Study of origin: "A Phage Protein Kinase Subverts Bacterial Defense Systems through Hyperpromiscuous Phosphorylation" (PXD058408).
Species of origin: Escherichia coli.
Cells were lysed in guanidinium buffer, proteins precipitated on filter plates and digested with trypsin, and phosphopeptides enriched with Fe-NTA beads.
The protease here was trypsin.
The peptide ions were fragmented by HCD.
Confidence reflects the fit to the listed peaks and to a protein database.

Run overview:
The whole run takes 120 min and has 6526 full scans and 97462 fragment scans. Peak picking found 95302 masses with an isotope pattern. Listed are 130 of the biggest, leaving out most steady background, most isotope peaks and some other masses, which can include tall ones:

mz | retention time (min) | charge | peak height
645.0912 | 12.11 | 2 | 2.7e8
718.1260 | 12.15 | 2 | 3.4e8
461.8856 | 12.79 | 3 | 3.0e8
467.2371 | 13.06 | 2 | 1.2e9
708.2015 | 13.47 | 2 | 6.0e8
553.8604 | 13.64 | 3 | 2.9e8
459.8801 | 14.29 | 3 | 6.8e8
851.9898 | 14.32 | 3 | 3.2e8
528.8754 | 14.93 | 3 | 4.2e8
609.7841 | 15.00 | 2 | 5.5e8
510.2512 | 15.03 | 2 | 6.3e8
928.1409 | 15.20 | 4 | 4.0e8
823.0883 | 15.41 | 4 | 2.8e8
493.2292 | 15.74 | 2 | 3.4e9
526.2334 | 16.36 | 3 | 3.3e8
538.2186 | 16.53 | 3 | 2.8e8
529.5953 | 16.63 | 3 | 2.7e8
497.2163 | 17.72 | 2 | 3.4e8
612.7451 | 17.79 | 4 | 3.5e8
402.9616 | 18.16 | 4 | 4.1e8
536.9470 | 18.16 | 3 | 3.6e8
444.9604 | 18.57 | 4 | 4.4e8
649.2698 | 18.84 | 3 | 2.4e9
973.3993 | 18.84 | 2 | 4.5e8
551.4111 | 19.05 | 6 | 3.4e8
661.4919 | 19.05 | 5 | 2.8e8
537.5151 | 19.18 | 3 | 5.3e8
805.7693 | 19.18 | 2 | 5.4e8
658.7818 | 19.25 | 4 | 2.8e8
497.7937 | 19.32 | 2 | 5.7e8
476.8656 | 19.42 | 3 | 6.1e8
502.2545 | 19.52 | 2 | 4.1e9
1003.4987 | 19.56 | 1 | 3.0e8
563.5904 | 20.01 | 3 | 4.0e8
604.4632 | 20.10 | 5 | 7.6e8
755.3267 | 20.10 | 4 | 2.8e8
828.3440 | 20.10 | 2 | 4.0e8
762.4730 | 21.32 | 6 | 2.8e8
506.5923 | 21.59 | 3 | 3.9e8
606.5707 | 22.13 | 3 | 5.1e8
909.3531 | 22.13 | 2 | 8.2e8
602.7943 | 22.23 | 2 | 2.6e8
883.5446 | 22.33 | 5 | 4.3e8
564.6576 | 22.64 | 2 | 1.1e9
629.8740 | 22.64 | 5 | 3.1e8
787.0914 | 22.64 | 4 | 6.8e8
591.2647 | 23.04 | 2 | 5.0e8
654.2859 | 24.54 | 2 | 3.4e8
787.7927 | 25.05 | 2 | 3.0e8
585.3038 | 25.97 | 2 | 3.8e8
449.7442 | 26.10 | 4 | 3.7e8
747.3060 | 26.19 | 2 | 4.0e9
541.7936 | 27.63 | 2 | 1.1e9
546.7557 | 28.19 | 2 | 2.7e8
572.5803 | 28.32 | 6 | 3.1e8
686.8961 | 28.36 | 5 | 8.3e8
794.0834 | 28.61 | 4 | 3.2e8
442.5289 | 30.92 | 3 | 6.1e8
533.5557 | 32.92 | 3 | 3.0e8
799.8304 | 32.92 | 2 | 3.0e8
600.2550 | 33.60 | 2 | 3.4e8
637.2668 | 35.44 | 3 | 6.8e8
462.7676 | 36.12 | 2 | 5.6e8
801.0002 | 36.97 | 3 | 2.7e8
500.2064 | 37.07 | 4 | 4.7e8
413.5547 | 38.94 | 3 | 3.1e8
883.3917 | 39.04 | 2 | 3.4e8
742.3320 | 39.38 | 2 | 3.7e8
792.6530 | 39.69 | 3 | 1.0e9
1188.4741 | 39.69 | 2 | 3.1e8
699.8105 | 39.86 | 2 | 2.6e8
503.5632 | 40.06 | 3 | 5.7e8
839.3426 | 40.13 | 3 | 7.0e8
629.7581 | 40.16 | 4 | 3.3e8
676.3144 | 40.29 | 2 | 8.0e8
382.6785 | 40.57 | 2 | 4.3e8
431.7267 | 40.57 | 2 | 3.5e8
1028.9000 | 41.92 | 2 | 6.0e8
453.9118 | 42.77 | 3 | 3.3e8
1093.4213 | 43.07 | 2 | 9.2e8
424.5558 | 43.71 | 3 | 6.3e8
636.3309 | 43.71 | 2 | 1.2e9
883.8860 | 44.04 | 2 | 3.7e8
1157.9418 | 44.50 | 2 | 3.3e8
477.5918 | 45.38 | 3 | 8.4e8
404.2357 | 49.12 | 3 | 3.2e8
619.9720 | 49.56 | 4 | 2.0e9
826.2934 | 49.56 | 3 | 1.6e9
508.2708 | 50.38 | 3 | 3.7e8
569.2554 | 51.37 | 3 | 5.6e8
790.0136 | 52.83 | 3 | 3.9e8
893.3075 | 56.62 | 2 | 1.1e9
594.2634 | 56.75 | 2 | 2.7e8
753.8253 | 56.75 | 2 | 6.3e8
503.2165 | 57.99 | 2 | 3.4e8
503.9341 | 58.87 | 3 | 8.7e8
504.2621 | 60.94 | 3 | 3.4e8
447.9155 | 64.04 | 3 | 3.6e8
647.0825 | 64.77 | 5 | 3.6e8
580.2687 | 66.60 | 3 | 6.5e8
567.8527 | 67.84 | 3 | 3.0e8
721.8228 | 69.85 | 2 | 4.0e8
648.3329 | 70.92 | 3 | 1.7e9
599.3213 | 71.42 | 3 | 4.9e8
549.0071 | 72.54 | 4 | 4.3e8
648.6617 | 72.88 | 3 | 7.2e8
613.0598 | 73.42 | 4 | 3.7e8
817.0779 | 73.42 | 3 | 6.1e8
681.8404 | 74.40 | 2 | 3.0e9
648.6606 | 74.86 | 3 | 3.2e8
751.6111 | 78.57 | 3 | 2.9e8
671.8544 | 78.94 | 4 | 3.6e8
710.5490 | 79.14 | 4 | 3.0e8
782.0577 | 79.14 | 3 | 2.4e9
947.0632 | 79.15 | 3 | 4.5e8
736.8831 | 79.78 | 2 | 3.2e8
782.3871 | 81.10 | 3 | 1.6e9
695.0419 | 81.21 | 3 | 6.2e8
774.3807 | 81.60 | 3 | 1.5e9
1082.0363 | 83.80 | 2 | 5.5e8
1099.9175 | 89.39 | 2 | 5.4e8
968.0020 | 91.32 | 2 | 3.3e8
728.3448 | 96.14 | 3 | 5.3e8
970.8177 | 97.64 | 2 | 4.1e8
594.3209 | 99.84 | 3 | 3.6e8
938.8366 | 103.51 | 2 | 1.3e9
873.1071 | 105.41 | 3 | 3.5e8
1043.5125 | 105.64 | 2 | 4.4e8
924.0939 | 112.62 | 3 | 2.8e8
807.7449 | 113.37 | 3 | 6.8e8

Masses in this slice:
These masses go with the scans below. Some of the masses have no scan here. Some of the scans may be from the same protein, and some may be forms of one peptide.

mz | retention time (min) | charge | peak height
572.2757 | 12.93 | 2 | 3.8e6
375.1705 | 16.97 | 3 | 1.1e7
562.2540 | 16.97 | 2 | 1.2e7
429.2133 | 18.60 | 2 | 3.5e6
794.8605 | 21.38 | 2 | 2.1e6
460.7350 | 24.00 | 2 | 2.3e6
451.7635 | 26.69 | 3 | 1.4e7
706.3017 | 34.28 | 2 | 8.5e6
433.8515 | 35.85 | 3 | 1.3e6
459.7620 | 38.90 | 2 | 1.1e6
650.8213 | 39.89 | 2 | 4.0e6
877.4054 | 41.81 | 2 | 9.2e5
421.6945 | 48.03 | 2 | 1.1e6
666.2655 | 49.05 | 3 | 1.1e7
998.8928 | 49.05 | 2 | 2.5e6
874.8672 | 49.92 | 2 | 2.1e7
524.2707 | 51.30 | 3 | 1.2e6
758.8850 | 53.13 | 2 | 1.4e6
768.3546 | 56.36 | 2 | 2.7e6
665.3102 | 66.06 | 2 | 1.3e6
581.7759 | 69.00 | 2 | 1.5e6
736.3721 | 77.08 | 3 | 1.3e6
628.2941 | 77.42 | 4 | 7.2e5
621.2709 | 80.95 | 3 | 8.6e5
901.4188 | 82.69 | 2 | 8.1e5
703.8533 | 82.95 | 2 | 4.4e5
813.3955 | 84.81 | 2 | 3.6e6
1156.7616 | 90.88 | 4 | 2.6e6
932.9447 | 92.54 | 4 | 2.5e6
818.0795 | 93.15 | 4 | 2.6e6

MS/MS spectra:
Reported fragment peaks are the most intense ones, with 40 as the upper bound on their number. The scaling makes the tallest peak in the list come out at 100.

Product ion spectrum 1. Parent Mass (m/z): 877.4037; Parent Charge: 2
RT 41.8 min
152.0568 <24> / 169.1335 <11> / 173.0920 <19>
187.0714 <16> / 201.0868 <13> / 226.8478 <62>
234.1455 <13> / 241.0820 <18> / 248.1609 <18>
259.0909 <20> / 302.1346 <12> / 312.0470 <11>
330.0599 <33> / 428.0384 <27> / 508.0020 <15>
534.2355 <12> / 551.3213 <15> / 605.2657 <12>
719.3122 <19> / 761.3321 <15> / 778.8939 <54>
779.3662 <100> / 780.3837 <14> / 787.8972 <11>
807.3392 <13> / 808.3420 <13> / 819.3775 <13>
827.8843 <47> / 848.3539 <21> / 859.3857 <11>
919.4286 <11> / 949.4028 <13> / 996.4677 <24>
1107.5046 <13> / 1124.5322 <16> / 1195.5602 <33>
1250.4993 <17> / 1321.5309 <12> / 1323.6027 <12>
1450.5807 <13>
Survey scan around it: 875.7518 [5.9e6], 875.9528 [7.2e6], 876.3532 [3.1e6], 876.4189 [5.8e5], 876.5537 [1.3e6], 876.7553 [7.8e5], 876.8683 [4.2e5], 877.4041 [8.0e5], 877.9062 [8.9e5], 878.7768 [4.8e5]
Call: GNTGTQAQTDNDGFLSK
Match confidence: high, 99%
Source protein: Vitamin B12 transporter BtuB (btuB, P06129)
Annotated peaks: y2 at 234.15, y5 at 551.32, y7 at 780.38, b9 at 859.39, y9 at 996.47, y10-NH3 at 1107.50, y10 at 1124.53, y11 at 1195.56, y12 at 1323.60

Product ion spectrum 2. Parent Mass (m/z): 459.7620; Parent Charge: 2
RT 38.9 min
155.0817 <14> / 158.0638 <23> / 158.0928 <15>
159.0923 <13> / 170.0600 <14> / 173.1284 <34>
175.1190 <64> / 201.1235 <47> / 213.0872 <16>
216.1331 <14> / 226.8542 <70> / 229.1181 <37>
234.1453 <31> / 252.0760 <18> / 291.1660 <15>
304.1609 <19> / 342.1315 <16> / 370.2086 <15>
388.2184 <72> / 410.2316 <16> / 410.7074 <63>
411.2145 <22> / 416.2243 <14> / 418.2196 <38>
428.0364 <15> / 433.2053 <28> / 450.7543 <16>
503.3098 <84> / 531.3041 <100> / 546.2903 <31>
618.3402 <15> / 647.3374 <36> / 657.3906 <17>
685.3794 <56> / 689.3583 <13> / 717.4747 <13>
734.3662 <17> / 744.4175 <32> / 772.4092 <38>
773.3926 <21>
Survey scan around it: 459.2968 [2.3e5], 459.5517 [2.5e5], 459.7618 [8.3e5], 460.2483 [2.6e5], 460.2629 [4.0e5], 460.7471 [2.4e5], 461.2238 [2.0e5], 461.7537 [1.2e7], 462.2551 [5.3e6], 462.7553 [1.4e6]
Call: RFNIPGSK
Match confidence: high, 99%
Source protein: Large ribosomal subunit protein bL31 (rpmE, P0A7N0)
Annotated peaks: y2-H2O at 216.13, y2 at 234.15, y3 at 291.17, y4-H2O at 370.21, y4 at 388.22, b3 at 418.22, prec-H2O^2+ at 450.75, a4 at 503.31, b4 at 531.30, b6 at 685.38, a7 at 744.42, b7 at 772.41

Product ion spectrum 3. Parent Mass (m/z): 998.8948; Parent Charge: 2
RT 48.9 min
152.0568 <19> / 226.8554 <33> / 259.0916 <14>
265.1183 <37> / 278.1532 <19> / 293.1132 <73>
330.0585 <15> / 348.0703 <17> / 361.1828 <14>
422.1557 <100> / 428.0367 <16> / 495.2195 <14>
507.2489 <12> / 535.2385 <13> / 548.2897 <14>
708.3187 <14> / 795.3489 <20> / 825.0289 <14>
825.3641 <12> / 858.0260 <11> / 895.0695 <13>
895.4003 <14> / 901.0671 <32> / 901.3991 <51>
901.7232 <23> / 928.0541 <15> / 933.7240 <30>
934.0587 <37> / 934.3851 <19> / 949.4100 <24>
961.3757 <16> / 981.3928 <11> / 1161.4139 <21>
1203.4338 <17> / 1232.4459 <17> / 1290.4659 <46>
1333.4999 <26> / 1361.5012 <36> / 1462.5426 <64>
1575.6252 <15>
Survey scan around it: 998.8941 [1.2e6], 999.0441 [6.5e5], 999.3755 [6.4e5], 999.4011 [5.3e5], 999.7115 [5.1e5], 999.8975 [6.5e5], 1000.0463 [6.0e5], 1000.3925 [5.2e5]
Call: YEEITASC[+305.0682]SC[+57.0215]GNVMK
Match confidence: fairly high, 90%
Source protein: Large ribosomal subunit protein bL31 (rpmE, P0A7N0)
Annotated peaks: int EE at 259.09, a2 at 265.12, y2 at 278.15, b2 at 293.11, b3 at 422.16, a4 at 507.25, b4 at 535.24, y5 at 548.29, y6 at 708.32, y7 at 795.35, y8 at 1203.43, y9 at 1290.47, y10 at 1361.50, y11 at 1462.54, y12 at 1575.63

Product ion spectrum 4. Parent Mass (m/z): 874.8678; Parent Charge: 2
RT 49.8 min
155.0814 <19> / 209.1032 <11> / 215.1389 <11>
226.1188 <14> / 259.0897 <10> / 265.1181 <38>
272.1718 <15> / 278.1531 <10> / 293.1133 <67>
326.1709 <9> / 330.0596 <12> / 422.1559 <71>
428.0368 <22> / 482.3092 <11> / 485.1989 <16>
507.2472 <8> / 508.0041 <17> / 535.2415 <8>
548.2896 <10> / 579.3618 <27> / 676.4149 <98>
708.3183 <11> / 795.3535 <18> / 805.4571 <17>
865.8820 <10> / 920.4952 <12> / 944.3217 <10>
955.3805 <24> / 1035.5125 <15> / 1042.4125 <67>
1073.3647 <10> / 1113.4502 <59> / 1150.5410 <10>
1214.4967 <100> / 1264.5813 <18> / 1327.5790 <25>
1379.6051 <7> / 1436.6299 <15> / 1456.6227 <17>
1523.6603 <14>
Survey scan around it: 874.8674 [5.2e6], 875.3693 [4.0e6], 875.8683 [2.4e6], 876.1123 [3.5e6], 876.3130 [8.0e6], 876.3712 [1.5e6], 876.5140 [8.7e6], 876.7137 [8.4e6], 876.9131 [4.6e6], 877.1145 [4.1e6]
Relative to scan 3, this peptide measures about 248.05 Da lighter. The peaks in common include scan 3's b2, b3, b4, y2, y5, y6 and y7. Moved by the same mass: that scan's y8 to 955.38, y9 to 1042.41, y10 to 1113.45, y11 to 1214.50, y12 to 1327.58.
Call: YEEITASC[+57.0215]SC[+57.0215]GNVMK
Match confidence: high, 99%
Source protein: Large ribosomal subunit protein bL31 (rpmE, P0A7N0)
Annotated peaks: int IT at 215.14, a2 at 265.12, y2 at 278.15, b2 at 293.11, b3 at 422.16, a4 at 507.25, b4 at 535.24, y5 at 548.29, y6 at 708.32, y7 at 795.35, y8 at 955.38, y9 at 1042.41, y10 at 1113.45, y11 at 1214.50, y12 at 1327.58, y13 at 1456.62

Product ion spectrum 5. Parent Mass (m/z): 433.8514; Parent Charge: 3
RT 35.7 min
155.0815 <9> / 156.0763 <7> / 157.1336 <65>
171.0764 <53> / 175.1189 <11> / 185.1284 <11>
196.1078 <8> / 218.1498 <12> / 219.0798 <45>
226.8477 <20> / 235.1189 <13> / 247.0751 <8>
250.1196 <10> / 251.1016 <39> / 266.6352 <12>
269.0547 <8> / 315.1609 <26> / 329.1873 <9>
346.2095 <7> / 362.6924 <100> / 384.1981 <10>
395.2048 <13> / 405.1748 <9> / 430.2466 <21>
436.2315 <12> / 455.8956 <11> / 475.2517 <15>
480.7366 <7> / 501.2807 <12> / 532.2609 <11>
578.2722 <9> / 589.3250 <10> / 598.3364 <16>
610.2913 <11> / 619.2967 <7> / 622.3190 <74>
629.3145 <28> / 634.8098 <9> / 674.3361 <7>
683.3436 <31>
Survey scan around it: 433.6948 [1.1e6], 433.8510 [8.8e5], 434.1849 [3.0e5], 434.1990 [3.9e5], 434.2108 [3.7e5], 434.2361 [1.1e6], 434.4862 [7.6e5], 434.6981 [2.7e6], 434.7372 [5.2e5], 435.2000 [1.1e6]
Call: DYNYDPHYGR
Match confidence: fairly high, 90%
Source protein: Vitamin B12 transporter BtuB (btuB, P06129)
Annotated peaks: y1 at 175.12, a2 at 251.10, y4^2+ at 266.64, y5^2+ at 315.16, y3 at 395.20, y4 at 532.26, y5 at 629.31

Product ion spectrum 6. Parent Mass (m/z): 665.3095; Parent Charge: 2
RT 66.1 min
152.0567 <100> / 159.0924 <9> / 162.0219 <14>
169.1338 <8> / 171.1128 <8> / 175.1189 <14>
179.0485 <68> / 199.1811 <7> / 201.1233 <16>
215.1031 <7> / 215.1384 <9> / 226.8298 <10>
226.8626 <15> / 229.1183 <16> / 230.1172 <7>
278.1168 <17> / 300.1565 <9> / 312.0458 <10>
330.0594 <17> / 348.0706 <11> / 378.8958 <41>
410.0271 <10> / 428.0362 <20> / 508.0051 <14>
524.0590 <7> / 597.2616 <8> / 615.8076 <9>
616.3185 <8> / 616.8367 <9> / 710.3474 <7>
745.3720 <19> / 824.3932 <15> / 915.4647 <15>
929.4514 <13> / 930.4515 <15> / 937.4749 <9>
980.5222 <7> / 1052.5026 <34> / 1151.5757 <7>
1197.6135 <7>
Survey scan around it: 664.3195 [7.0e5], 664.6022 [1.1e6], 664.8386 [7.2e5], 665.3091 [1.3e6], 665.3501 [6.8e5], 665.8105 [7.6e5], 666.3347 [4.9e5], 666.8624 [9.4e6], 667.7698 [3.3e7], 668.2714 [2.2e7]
Call: STVGHDLNLDVC[+57.0215]
Match confidence: high, 99%
Source protein: Large ribosomal subunit protein bL31 (rpmE, P0A7N0)
Annotated peaks: y1 at 179.05, y2 at 278.12, b6 at 597.26, b7 at 710.35, b8 at 824.39, b9 at 937.47, b10 at 1052.50, b11 at 1151.58

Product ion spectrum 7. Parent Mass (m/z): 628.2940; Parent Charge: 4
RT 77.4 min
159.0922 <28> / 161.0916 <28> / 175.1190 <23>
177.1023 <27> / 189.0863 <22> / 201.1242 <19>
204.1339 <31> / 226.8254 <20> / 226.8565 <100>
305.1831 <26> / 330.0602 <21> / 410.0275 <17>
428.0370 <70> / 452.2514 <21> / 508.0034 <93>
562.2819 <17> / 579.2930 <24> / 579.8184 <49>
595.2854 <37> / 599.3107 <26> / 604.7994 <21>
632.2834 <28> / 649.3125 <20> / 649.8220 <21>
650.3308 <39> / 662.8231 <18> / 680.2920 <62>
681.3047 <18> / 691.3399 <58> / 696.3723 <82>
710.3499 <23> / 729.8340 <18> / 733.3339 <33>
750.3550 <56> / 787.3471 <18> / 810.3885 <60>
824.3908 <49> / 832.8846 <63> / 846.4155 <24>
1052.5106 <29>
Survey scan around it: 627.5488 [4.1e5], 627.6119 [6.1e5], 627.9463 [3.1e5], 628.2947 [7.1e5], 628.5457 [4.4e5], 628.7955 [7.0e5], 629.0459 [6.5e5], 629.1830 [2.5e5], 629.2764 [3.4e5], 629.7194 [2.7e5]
Against scan 6, this peptide measures about 1180.54 Da heavier. The peaks in common include that scan's b7, b8 and b10.
Call: STVGHDLNLDVC[+47.9847]SKC[+57.0215]HPFFTGK
Match confidence: fairly high, 90%
Source protein: Large ribosomal subunit protein bL31 (rpmE, P0A7N0)
Annotated peaks: a2 at 161.09, b2 at 189.09, y2 at 204.13, y3 at 305.18, y4 at 452.25, y5 at 599.31, y10^2+ at 604.80, y11^2+ at 680.29, y6 at 696.37, b7 at 710.35, y12^2+ at 729.83, b14-H2O^2+ at 750.36, y13^2+ at 787.35, b8 at 824.39, b10 at 1052.51

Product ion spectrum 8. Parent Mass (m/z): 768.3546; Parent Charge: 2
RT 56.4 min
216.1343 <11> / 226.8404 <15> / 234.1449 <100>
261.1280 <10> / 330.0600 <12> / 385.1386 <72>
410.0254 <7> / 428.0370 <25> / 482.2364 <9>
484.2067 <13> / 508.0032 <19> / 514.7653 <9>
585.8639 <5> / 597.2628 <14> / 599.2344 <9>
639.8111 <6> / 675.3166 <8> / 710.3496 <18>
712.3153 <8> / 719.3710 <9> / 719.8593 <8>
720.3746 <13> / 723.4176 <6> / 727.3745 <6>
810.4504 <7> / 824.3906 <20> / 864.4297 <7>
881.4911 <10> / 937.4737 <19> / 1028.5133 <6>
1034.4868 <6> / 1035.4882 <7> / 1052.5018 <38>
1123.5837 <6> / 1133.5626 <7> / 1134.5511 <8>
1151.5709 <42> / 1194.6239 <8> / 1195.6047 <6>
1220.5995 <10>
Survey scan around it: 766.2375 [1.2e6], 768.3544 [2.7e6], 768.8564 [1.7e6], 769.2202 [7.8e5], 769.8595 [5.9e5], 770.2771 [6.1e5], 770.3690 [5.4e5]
Against scan 7, the neutral mass is about 974.45 Da lighter. The peaks in common include that scan's b7, b8 and b10.
Call: STVGHDLNLDVC[+47.9847]SK
Match confidence: fairly high, 85%
Source protein: Large ribosomal subunit protein bL31 (rpmE, P0A7N0)
Annotated peaks: y2-H2O at 216.13, y2 at 234.14, y3 at 385.14, b5 at 482.24, y4 at 484.21, b6 at 597.26, y5 at 599.23, b7 at 710.35, y6 at 712.32, b8 at 824.39, b9 at 937.47, b10-H2O at 1034.49, b10-H2O iso1 at 1035.49, b10 at 1052.50, b11-H2O at 1133.56, b11-NH3 at 1134.55, b11 at 1151.57

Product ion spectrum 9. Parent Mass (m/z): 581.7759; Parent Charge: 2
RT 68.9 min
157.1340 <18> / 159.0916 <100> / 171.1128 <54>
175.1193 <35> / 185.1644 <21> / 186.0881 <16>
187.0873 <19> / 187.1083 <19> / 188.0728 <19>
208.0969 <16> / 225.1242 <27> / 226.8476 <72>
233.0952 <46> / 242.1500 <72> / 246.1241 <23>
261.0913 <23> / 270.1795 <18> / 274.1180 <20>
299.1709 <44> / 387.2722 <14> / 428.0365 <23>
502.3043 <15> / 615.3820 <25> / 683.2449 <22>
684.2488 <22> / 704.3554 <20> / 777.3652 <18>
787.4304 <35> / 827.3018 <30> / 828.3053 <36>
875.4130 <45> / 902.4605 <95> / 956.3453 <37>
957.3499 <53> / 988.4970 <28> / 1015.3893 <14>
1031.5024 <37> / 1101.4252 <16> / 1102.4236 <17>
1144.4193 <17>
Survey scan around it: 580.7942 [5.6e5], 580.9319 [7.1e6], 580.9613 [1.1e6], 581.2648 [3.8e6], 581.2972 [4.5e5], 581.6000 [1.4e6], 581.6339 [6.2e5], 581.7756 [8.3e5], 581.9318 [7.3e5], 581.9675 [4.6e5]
Call: MEDGDLDVLR
Match confidence: high, 99%
Source protein: 6-phospho-beta-glucosidase BglA (bglA, Q46829)
Annotated peaks: y1 at 175.12, a2 at 233.10, b2 at 261.09, y3 at 387.27, y4 at 502.30, y5 at 615.38, y7 at 787.43, y8 at 902.46, y9 at 1031.50

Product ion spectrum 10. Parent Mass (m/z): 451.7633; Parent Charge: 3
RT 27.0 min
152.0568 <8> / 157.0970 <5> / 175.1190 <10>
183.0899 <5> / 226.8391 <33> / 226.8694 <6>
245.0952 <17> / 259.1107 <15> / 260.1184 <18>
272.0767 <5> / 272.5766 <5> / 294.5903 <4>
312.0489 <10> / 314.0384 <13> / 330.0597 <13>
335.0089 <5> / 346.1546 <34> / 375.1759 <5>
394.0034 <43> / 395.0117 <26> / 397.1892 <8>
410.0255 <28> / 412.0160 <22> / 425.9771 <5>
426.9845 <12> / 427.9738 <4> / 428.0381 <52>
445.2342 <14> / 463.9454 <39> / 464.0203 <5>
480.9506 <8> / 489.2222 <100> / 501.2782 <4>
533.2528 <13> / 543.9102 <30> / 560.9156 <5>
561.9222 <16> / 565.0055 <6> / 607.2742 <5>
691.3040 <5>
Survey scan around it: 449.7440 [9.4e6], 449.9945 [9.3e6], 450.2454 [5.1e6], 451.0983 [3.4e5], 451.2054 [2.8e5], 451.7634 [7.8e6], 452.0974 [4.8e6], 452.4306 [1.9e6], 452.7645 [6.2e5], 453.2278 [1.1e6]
Call: no reliable match

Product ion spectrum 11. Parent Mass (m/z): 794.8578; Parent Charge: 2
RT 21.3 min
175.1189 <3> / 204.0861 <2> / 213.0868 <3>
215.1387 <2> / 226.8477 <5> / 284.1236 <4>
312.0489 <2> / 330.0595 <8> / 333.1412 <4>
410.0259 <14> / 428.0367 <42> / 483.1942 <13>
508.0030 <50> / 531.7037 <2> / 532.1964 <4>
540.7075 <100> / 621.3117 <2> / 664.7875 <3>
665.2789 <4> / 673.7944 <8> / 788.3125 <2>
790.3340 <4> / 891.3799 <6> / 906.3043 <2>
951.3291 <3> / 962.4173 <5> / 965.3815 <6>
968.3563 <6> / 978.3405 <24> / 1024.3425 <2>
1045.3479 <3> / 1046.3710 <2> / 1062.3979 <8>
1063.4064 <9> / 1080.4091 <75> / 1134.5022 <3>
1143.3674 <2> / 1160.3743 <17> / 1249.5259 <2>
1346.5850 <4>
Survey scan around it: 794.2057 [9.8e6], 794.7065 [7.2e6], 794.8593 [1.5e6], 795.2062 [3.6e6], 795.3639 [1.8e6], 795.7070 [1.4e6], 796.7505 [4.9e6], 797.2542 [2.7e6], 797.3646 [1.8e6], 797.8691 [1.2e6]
Call: LEPDATATGNNDNEK
Match confidence: fairly high, 90%
Source protein: Phosphotransferase RcsD (rcsD, P39838)
Annotated peaks: a2 at 215.14, y13-H2O^2+ at 664.79, y13-NH3^2+ at 665.28, y13^2+ at 673.79, y7 at 790.33, y8 at 891.38, y9 at 962.42, y11 at 1134.50, y12 at 1249.53, y13 at 1346.59

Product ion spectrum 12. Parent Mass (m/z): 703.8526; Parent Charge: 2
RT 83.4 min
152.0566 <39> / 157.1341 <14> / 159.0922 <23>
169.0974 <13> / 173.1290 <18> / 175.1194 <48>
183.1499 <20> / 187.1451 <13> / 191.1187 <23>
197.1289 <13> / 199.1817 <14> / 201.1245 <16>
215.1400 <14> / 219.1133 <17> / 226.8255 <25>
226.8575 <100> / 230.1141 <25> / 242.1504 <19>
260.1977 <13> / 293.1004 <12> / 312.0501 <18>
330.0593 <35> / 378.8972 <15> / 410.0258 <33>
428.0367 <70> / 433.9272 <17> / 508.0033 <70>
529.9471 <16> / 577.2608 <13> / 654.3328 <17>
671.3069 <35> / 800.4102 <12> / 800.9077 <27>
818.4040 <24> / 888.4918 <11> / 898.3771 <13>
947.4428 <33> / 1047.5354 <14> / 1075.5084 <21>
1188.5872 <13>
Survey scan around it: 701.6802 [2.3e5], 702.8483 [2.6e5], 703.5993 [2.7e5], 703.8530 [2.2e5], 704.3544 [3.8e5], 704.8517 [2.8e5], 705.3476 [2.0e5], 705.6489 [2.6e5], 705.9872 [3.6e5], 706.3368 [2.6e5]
Call: AFLQELQEASDR
Match confidence: high, 99%
Source protein: L-asparaginase 1 (ansA, P0A963)
Annotated peaks: y1 at 175.12, a2 at 191.12, b2 at 219.11, y5 at 577.26, y7 at 818.40, y8 at 947.44, y9 at 1075.51, y10 at 1188.59

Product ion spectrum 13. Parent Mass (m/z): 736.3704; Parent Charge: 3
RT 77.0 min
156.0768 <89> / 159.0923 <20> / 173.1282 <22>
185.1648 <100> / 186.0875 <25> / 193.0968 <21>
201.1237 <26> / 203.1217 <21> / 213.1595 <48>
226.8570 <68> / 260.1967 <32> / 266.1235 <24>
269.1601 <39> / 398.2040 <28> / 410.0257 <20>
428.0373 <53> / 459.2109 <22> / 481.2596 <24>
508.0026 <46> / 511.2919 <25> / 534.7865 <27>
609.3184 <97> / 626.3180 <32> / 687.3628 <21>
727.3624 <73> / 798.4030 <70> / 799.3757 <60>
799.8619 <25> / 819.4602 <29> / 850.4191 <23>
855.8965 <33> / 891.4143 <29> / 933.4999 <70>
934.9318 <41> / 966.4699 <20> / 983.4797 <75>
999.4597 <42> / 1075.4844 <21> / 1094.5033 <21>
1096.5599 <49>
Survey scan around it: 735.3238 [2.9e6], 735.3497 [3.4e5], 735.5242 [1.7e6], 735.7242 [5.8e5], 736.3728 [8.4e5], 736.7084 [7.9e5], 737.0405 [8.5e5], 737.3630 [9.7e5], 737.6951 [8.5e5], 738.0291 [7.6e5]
Call: APNLGQLYGFYGNPNLDPEK
Match confidence: low, 60%
Source protein: Vitamin B12 transporter BtuB (btuB, P06129), if the peptide is right
Annotated peaks: y7-NH3^2+ at 398.20, y9-NH3 at 966.47, y9 at 983.48

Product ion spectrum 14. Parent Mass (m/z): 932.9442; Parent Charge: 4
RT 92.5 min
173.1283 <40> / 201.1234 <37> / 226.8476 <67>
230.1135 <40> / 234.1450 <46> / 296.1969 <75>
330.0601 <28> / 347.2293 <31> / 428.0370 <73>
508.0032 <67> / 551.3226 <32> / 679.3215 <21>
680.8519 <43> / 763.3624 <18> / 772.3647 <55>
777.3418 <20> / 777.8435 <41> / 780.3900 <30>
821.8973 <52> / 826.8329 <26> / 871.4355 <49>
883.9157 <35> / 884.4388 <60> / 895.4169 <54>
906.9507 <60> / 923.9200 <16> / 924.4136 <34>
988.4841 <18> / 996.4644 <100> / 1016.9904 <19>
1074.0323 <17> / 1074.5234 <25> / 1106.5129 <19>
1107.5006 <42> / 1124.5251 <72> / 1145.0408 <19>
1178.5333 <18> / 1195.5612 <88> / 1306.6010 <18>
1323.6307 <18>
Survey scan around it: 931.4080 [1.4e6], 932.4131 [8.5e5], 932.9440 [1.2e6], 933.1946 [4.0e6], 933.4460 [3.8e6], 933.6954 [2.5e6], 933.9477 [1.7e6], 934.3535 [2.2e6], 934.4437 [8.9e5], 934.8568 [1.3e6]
Compared with scan 1, the neutral mass is about 1974.95 Da heavier. Recurring here: that scan's y2, y5, y7, y9, y10, y11 and y12.
Call: VTLLGDYAHTHGYDVVAYGNTGTQAQTDNDGFLSK
Match confidence: high, 99%
Source protein: Vitamin B12 transporter BtuB (btuB, P06129)
Annotated peaks: a2 at 173.13, b2 at 201.12, int TQ at 230.11, y2 at 234.15, b3-H2O at 296.20, y3 at 347.23, y5 at 551.32, y7-NH3 at 763.36, b14^2+ at 772.36, y7 at 780.39, b15^2+ at 821.90, b16^2+ at 871.44, y8 at 895.42, b17^2+ at 906.95, b18^2+ at 988.48, y9 at 996.46, b19^2+ at 1016.99, y10-H2O at 1106.51, y10-NH3 at 1107.50, y10 at 1124.53, y11-NH3 at 1178.53, y11 at 1195.56, y12-NH3 at 1306.60, y12 at 1323.63

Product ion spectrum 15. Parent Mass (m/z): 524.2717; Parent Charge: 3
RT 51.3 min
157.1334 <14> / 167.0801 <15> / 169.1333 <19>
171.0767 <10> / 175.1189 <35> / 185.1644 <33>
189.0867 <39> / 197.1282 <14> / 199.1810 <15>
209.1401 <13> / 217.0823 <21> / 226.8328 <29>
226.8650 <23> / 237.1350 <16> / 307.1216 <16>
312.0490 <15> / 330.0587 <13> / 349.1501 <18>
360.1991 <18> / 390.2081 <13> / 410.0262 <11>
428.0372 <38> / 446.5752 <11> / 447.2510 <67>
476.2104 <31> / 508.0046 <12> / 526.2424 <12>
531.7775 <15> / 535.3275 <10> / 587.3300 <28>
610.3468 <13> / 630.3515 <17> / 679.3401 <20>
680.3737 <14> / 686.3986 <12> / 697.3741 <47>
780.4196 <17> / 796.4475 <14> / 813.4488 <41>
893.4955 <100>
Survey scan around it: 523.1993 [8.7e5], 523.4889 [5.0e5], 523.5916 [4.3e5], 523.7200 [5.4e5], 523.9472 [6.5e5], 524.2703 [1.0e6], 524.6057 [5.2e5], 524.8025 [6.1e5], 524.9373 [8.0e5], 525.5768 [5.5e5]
Call: SEQGYIPVSGHLQR
Match confidence: fairly high, 90%
Source protein: L-asparaginase 1 (ansA, P0A963)
Annotated peaks: y1 at 175.12, a2 at 189.09, b2 at 217.08, int QGY at 349.15, y7-NH3^2+ at 390.21, y8^2+ at 447.25, y5 at 610.35, y6 at 697.37, y7 at 796.45, y8 at 893.50

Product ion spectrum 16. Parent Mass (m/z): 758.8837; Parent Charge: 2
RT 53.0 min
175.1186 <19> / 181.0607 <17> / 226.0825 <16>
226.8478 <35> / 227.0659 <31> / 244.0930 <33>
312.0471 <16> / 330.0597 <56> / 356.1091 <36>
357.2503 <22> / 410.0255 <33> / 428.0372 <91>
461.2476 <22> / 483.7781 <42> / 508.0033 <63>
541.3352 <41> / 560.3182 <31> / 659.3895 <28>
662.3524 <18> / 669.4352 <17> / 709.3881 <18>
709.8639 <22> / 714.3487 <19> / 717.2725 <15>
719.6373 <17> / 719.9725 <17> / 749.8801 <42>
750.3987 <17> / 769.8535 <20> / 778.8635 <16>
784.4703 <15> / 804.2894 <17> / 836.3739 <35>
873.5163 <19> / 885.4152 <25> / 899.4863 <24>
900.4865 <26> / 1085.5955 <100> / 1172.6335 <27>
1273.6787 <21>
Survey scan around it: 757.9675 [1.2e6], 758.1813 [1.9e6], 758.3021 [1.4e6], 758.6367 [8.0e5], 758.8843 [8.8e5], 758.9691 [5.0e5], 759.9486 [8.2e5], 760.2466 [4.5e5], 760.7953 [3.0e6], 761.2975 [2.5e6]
Call: QDTSPDTLVVTANR
Match confidence: high, 99%
Source protein: Vitamin B12 transporter BtuB (btuB, P06129)
Annotated peaks: y1 at 175.12, b2-H2O at 226.08, b2-NH3 at 227.07, b2 at 244.09, y4 at 461.25, y5 at 560.32, y6 at 659.39, prec-H2O^2+ at 749.88, y8 at 873.52, y10 at 1085.60, y11 at 1172.63, y12 at 1273.68

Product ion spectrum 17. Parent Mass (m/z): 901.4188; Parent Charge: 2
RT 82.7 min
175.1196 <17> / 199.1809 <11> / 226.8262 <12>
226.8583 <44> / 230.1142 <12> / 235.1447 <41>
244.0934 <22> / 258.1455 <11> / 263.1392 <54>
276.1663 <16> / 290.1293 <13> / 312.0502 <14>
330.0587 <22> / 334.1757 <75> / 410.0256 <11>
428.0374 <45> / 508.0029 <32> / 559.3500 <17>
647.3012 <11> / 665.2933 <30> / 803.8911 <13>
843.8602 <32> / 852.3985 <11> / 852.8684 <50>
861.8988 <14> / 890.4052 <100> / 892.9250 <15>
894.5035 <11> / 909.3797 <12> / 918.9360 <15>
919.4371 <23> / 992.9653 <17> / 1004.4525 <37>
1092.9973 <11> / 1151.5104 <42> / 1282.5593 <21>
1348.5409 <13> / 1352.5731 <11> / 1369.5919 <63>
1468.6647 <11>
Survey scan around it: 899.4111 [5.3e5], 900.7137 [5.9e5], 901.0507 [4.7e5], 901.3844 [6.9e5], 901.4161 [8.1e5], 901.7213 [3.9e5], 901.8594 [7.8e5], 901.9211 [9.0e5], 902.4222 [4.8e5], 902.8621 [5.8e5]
Call: VYAVSMFNPQGNDMTK
Match confidence: high, 99%
Annotated peaks: a2 at 235.14, int AVS at 258.15, b2 at 263.14, b3 at 334.18, y6 at 665.29, y8 at 890.41, y9 at 1004.45, y10 at 1151.51, y11 at 1282.56, y12-NH3 at 1352.57, y12 at 1369.59, y13 at 1468.66

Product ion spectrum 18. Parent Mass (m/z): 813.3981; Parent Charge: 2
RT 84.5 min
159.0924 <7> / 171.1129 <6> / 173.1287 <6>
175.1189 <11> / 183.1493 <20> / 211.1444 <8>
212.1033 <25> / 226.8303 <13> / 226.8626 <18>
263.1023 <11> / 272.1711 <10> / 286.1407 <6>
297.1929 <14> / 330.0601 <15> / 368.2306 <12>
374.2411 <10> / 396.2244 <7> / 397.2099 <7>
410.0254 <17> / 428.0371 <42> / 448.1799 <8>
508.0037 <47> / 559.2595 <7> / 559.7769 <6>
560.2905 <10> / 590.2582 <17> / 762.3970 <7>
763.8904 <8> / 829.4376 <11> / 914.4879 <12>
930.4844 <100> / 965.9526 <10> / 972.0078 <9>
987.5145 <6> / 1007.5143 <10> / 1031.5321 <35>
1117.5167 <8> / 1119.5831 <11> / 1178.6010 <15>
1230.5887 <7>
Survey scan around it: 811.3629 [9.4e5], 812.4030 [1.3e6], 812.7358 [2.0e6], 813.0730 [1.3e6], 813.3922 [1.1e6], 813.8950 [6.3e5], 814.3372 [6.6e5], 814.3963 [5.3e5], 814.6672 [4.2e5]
Call: FDANFTPAQMQSLR
Match confidence: fairly high, 90%
Annotated peaks: y1 at 175.12, b2 at 263.10, b4 at 448.18, y6 at 762.40, y8 at 930.48, y9 at 1031.53, y10 at 1178.60

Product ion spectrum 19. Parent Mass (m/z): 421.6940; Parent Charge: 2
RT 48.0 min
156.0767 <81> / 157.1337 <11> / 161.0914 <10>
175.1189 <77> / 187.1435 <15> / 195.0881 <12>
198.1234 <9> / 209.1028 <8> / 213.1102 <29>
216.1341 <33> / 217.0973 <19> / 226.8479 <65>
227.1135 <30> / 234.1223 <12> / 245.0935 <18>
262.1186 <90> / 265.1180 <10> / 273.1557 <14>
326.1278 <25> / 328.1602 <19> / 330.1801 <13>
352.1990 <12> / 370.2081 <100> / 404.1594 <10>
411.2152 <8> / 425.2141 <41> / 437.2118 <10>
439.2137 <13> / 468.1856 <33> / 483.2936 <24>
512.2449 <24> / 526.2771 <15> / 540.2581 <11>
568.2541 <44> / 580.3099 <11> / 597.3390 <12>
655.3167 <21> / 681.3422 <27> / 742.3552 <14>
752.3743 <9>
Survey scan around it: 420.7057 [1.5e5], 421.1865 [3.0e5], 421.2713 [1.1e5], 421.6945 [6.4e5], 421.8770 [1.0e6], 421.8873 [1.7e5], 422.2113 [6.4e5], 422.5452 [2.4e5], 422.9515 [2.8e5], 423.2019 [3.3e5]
Call: FNIPGS[+79.9663]K
Match confidence: high, 98%
Source protein: Large ribosomal subunit protein bL31 (rpmE, P0A7N0)
Annotated peaks: y2-H3PO4 at 216.13, a2 at 234.12, b2-NH3 at 245.09, b2 at 262.12, y3-H3PO4 at 273.16, y4-H3PO4 at 370.21, y4 at 468.19, y5-H3PO4 at 483.29, b5-NH3 at 512.24, y6-H3PO4 at 597.34

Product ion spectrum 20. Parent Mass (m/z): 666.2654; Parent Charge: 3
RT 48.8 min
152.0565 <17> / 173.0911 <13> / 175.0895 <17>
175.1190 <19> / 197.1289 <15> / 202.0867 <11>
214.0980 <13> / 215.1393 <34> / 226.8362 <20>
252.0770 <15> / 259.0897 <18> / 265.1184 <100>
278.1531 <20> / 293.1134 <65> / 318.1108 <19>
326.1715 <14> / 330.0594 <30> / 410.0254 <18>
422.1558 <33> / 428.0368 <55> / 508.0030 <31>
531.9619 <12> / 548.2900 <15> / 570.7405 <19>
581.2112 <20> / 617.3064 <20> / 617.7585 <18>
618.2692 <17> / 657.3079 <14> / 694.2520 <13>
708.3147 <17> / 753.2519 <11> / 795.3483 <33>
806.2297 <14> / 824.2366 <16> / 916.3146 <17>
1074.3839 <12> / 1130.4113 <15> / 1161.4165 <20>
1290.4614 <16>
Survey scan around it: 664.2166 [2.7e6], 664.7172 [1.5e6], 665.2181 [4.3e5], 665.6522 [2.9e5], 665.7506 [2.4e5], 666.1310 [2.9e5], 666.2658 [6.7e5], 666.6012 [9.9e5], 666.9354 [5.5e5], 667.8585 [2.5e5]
The same neutral mass as scan 3, in a different charge state and at about the same time. Shared peaks include that scan's b2, b3, y2, y5, y6, y7 and y9.
Call: YEEITASC[+305.0682]SC[+57.0215]GNVMK
Match confidence: fairly high, 90%
Source protein: Large ribosomal subunit protein bL31 (rpmE, P0A7N0)
Annotated peaks: a2 at 265.12, y2 at 278.15, b2 at 293.11, b3 at 422.16, y5 at 548.29, y6 at 708.31, y7 at 795.35, y9 at 1290.46

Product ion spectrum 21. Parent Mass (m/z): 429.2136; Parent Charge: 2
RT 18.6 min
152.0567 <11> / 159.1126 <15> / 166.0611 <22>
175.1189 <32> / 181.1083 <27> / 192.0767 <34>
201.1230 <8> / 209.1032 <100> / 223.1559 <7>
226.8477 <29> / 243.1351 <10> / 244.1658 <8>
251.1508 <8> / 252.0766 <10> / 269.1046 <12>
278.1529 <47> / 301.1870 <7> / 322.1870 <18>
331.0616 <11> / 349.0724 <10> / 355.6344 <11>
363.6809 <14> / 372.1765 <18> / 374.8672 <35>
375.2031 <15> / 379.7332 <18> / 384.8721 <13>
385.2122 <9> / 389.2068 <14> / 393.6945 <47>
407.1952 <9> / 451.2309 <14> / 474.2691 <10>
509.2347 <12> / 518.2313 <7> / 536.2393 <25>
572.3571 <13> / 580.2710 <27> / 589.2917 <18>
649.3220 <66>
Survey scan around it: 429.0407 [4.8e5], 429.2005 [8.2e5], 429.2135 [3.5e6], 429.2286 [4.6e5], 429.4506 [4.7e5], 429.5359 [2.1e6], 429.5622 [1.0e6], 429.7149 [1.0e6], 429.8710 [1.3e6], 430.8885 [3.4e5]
Call: AHIEEMK
Match confidence: high, 99%
Source protein: 6-phospho-beta-glucosidase BglA (bglA, Q46829)
Annotated peaks: a2 at 181.11, b2 at 209.10, int HI-CO at 223.16, int IE at 243.14, int HI at 251.15, y2 at 278.15, b3 at 322.19, int IEE at 372.18, y6^2+ at 393.69, y3 at 407.20, b4 at 451.23, int HIEE at 509.23, y4-H2O at 518.23, y4 at 536.24, b5 at 580.27, y5 at 649.32

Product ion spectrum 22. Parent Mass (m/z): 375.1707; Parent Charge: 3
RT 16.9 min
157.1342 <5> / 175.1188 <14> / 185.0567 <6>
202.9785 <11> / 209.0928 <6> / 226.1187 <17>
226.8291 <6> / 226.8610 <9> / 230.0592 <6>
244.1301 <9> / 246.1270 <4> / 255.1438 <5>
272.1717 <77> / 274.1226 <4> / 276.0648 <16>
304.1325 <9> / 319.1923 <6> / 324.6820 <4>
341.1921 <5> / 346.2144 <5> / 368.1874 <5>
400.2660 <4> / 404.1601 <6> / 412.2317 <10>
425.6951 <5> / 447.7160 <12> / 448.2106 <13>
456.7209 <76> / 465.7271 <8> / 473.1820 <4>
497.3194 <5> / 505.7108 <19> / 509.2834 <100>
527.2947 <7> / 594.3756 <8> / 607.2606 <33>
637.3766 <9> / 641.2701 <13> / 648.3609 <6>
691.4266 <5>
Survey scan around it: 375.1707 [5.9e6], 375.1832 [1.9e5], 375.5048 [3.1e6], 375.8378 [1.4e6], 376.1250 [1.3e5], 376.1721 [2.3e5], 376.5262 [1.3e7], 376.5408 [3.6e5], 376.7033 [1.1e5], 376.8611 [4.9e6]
Call: SWDARDMSR
Match confidence: fairly high, 90%
Source protein: Uncharacterized protein YjiN (yjiN, P39385)
Annotated peaks: y1 at 175.12, a2 at 246.13, b2 at 274.12, y6^2+ at 368.19, y7^2+ at 425.70

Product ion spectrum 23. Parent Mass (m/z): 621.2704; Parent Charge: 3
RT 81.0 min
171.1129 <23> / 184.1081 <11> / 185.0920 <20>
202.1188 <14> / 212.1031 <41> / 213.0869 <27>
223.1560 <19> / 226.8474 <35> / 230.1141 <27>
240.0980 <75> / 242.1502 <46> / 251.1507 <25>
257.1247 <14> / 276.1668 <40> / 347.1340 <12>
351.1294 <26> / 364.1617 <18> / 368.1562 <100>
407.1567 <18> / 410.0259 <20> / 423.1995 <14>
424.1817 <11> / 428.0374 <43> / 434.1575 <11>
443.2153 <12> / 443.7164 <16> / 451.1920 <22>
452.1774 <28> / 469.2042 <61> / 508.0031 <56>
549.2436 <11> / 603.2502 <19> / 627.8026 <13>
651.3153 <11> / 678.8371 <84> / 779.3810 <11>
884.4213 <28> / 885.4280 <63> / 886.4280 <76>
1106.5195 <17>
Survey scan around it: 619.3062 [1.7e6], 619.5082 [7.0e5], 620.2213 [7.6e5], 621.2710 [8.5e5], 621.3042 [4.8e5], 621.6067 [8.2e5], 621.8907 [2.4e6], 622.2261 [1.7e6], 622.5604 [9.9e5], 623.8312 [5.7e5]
Call: EGAFTDPDSYFHNYAK
Match confidence: low, 60%
Source protein: Pantothenate kinase (coaA, P0A6I5), if the peptide is right
Annotated peaks: a3 at 230.11, b3-H2O at 240.10, b6-H2O at 603.25, y6 at 779.38

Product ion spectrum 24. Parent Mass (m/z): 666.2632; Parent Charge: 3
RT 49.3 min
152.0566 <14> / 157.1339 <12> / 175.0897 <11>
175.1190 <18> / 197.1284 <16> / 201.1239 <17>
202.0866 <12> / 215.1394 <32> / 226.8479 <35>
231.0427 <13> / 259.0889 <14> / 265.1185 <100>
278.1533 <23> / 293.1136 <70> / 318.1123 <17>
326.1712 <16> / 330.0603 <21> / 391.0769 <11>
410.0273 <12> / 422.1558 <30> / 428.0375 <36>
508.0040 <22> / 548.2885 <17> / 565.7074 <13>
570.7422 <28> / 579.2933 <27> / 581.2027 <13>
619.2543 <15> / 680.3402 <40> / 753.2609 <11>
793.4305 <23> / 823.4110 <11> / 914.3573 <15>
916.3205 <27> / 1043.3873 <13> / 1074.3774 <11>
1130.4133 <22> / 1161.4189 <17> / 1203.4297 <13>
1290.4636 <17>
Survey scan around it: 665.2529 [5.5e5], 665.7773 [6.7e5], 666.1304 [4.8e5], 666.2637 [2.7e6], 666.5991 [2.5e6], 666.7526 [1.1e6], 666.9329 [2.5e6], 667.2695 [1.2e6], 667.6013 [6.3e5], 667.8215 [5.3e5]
The same precursor as scan 20. A modification may sit on another residue here, which would move the fragments between the two sites. The peaks in common include scan 20's b2, b3, y2, y5 and y9.
Call: YEEITASC[+57.0215]SC[+305.0682]GNVMK
Match confidence: fairly high, 85%
Source protein: Large ribosomal subunit protein bL31 (rpmE, P0A7N0)
Annotated peaks: a2 at 265.12, y2 at 278.15, b2 at 293.11, b3 at 422.16, y5 at 548.29, y7 at 1043.39, y8 at 1203.43, y9 at 1290.46

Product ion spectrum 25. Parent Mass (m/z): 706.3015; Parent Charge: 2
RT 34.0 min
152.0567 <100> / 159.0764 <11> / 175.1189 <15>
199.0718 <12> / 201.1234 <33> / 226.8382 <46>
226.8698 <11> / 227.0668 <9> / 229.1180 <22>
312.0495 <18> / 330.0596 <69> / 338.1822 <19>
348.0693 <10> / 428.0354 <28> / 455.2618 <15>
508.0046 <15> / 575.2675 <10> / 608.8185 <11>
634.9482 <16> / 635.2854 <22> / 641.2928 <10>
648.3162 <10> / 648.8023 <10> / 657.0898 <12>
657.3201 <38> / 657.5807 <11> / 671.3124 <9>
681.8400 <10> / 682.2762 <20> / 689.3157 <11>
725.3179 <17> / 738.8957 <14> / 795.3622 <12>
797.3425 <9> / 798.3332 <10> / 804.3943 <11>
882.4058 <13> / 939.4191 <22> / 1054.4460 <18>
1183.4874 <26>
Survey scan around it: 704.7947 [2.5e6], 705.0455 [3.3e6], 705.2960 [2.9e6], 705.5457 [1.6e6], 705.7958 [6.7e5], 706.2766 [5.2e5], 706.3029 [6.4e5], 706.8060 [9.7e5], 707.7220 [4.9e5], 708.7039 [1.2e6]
Call: VEEDGSINDDYR
Match confidence: high, 99%
Source protein: 6-phospho-beta-glucosidase BglA (bglA, Q46829)
Annotated peaks: y1 at 175.12, a2 at 201.12, b2 at 229.12, y2 at 338.18, y5 at 682.28, y6 at 795.36, y8 at 939.42, y9 at 1054.45, y10 at 1183.49

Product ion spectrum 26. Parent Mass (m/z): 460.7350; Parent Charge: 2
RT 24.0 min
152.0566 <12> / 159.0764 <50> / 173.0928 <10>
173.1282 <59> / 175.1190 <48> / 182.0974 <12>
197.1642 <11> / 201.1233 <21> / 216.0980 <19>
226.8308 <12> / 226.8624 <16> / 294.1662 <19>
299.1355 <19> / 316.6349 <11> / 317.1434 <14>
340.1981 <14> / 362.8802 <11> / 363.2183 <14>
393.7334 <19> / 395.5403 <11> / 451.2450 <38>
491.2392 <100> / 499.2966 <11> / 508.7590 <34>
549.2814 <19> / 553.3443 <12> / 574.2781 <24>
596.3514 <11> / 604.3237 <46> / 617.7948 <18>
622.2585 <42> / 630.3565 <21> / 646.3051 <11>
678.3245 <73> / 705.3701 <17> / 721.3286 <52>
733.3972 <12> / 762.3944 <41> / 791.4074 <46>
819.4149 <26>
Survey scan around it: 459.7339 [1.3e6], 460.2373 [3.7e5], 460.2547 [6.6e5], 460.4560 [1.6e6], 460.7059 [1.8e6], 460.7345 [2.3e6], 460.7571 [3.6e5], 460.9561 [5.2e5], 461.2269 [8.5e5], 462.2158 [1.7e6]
Call: TGGTIGMQR
Match confidence: high, 99%
Source protein: L-asparaginase 1 (ansA, P0A963)
Annotated peaks: b2 at 159.08, y1 at 175.12, b3 at 216.10, b4-H2O at 299.14, b4 at 317.14, y4 at 491.24, y5 at 604.32, y6 at 705.37, y7 at 762.39, y8 at 819.41

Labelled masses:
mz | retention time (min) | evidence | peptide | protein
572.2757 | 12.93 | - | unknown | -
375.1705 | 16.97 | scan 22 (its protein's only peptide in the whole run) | SWDARDMSR | yjiN (rests on one peptide)
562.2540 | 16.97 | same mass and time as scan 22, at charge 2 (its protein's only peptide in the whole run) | SWDARDMSR | yjiN (rests on one peptide)
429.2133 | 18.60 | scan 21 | AHIEEMK | bglA
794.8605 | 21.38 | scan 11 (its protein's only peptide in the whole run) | LEPDATATGNNDNEK | rcsD (rests on one peptide)
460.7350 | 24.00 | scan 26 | TGGTIGMQR | ansA
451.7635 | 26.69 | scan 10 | unknown | -
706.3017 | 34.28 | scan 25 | VEEDGSINDDYR | bglA
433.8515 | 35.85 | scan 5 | DYNYDPHYGR | btuB
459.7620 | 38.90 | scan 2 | RFNIPGSK | rpmE
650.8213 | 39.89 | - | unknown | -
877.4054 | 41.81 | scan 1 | GNTGTQAQTDNDGFLSK | btuB
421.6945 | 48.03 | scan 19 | FNIPGS[+79.9663]K | rpmE
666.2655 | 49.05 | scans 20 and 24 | YEEITASC[+305.0682]SC[+57.0215]GNVMK | rpmE
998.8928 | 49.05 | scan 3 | YEEITASC[+305.0682]SC[+57.0215]GNVMK | rpmE
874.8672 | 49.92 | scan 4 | YEEITASC[+57.0215]SC[+57.0215]GNVMK | rpmE
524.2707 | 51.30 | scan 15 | SEQGYIPVSGHLQR | ansA
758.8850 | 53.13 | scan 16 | QDTSPDTLVVTANR | btuB
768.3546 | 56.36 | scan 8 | STVGHDLNLDVC[+47.9847]SK | rpmE
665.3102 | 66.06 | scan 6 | STVGHDLNLDVC[+57.0215] | rpmE
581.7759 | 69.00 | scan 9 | MEDGDLDVLR | bglA
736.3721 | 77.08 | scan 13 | APNLGQLYGFYGNPNLDPEK (uncertain) | btuB, if the peptide is right
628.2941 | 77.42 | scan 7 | STVGHDLNLDVC[+47.9847]SKC[+57.0215]HPFFTGK | rpmE
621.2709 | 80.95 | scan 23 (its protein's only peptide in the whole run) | EGAFTDPDSYFHNYAK (uncertain) | coaA, if the peptide is right (rests on one peptide)
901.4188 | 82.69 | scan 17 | VYAVSMFNPQGNDMTK | -
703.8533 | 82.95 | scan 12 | AFLQELQEASDR | ansA
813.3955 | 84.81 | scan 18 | FDANFTPAQMQSLR | -
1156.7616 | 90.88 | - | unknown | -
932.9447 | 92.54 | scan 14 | VTLLGDYAHTHGYDVVAYGNTGTQAQTDNDGFLSK | btuB
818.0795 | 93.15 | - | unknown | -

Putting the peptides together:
- Scans 1, 5, 14 and 16: 4 peptides of Vitamin B12 transporter BtuB (btuB, P06129). These scans cover residues 21-34, 186-220 and 294-303 of its 614 residues. Scan 13 may belong here too.
- Scans 2, 3, 4, 6, 7, 8, 19, 20 and 24: 6 peptides of Large ribosomal subunit protein bL31 (rpmE, P0A7N0). These scans cover residues 9-23, 26-47 and 63-70 of its 70 residues.
- Scans 9, 21 and 25: 3 peptides of 6-phospho-beta-glucosidase BglA (bglA, Q46829). These scans cover residues 296-305, 386-397 and 403-409 of its 479 residues.
- Scans 12, 15 and 26: 3 peptides of L-asparaginase 1 (ansA, P0A963). These scans cover residues 11-33 and 252-263 of its 338 residues.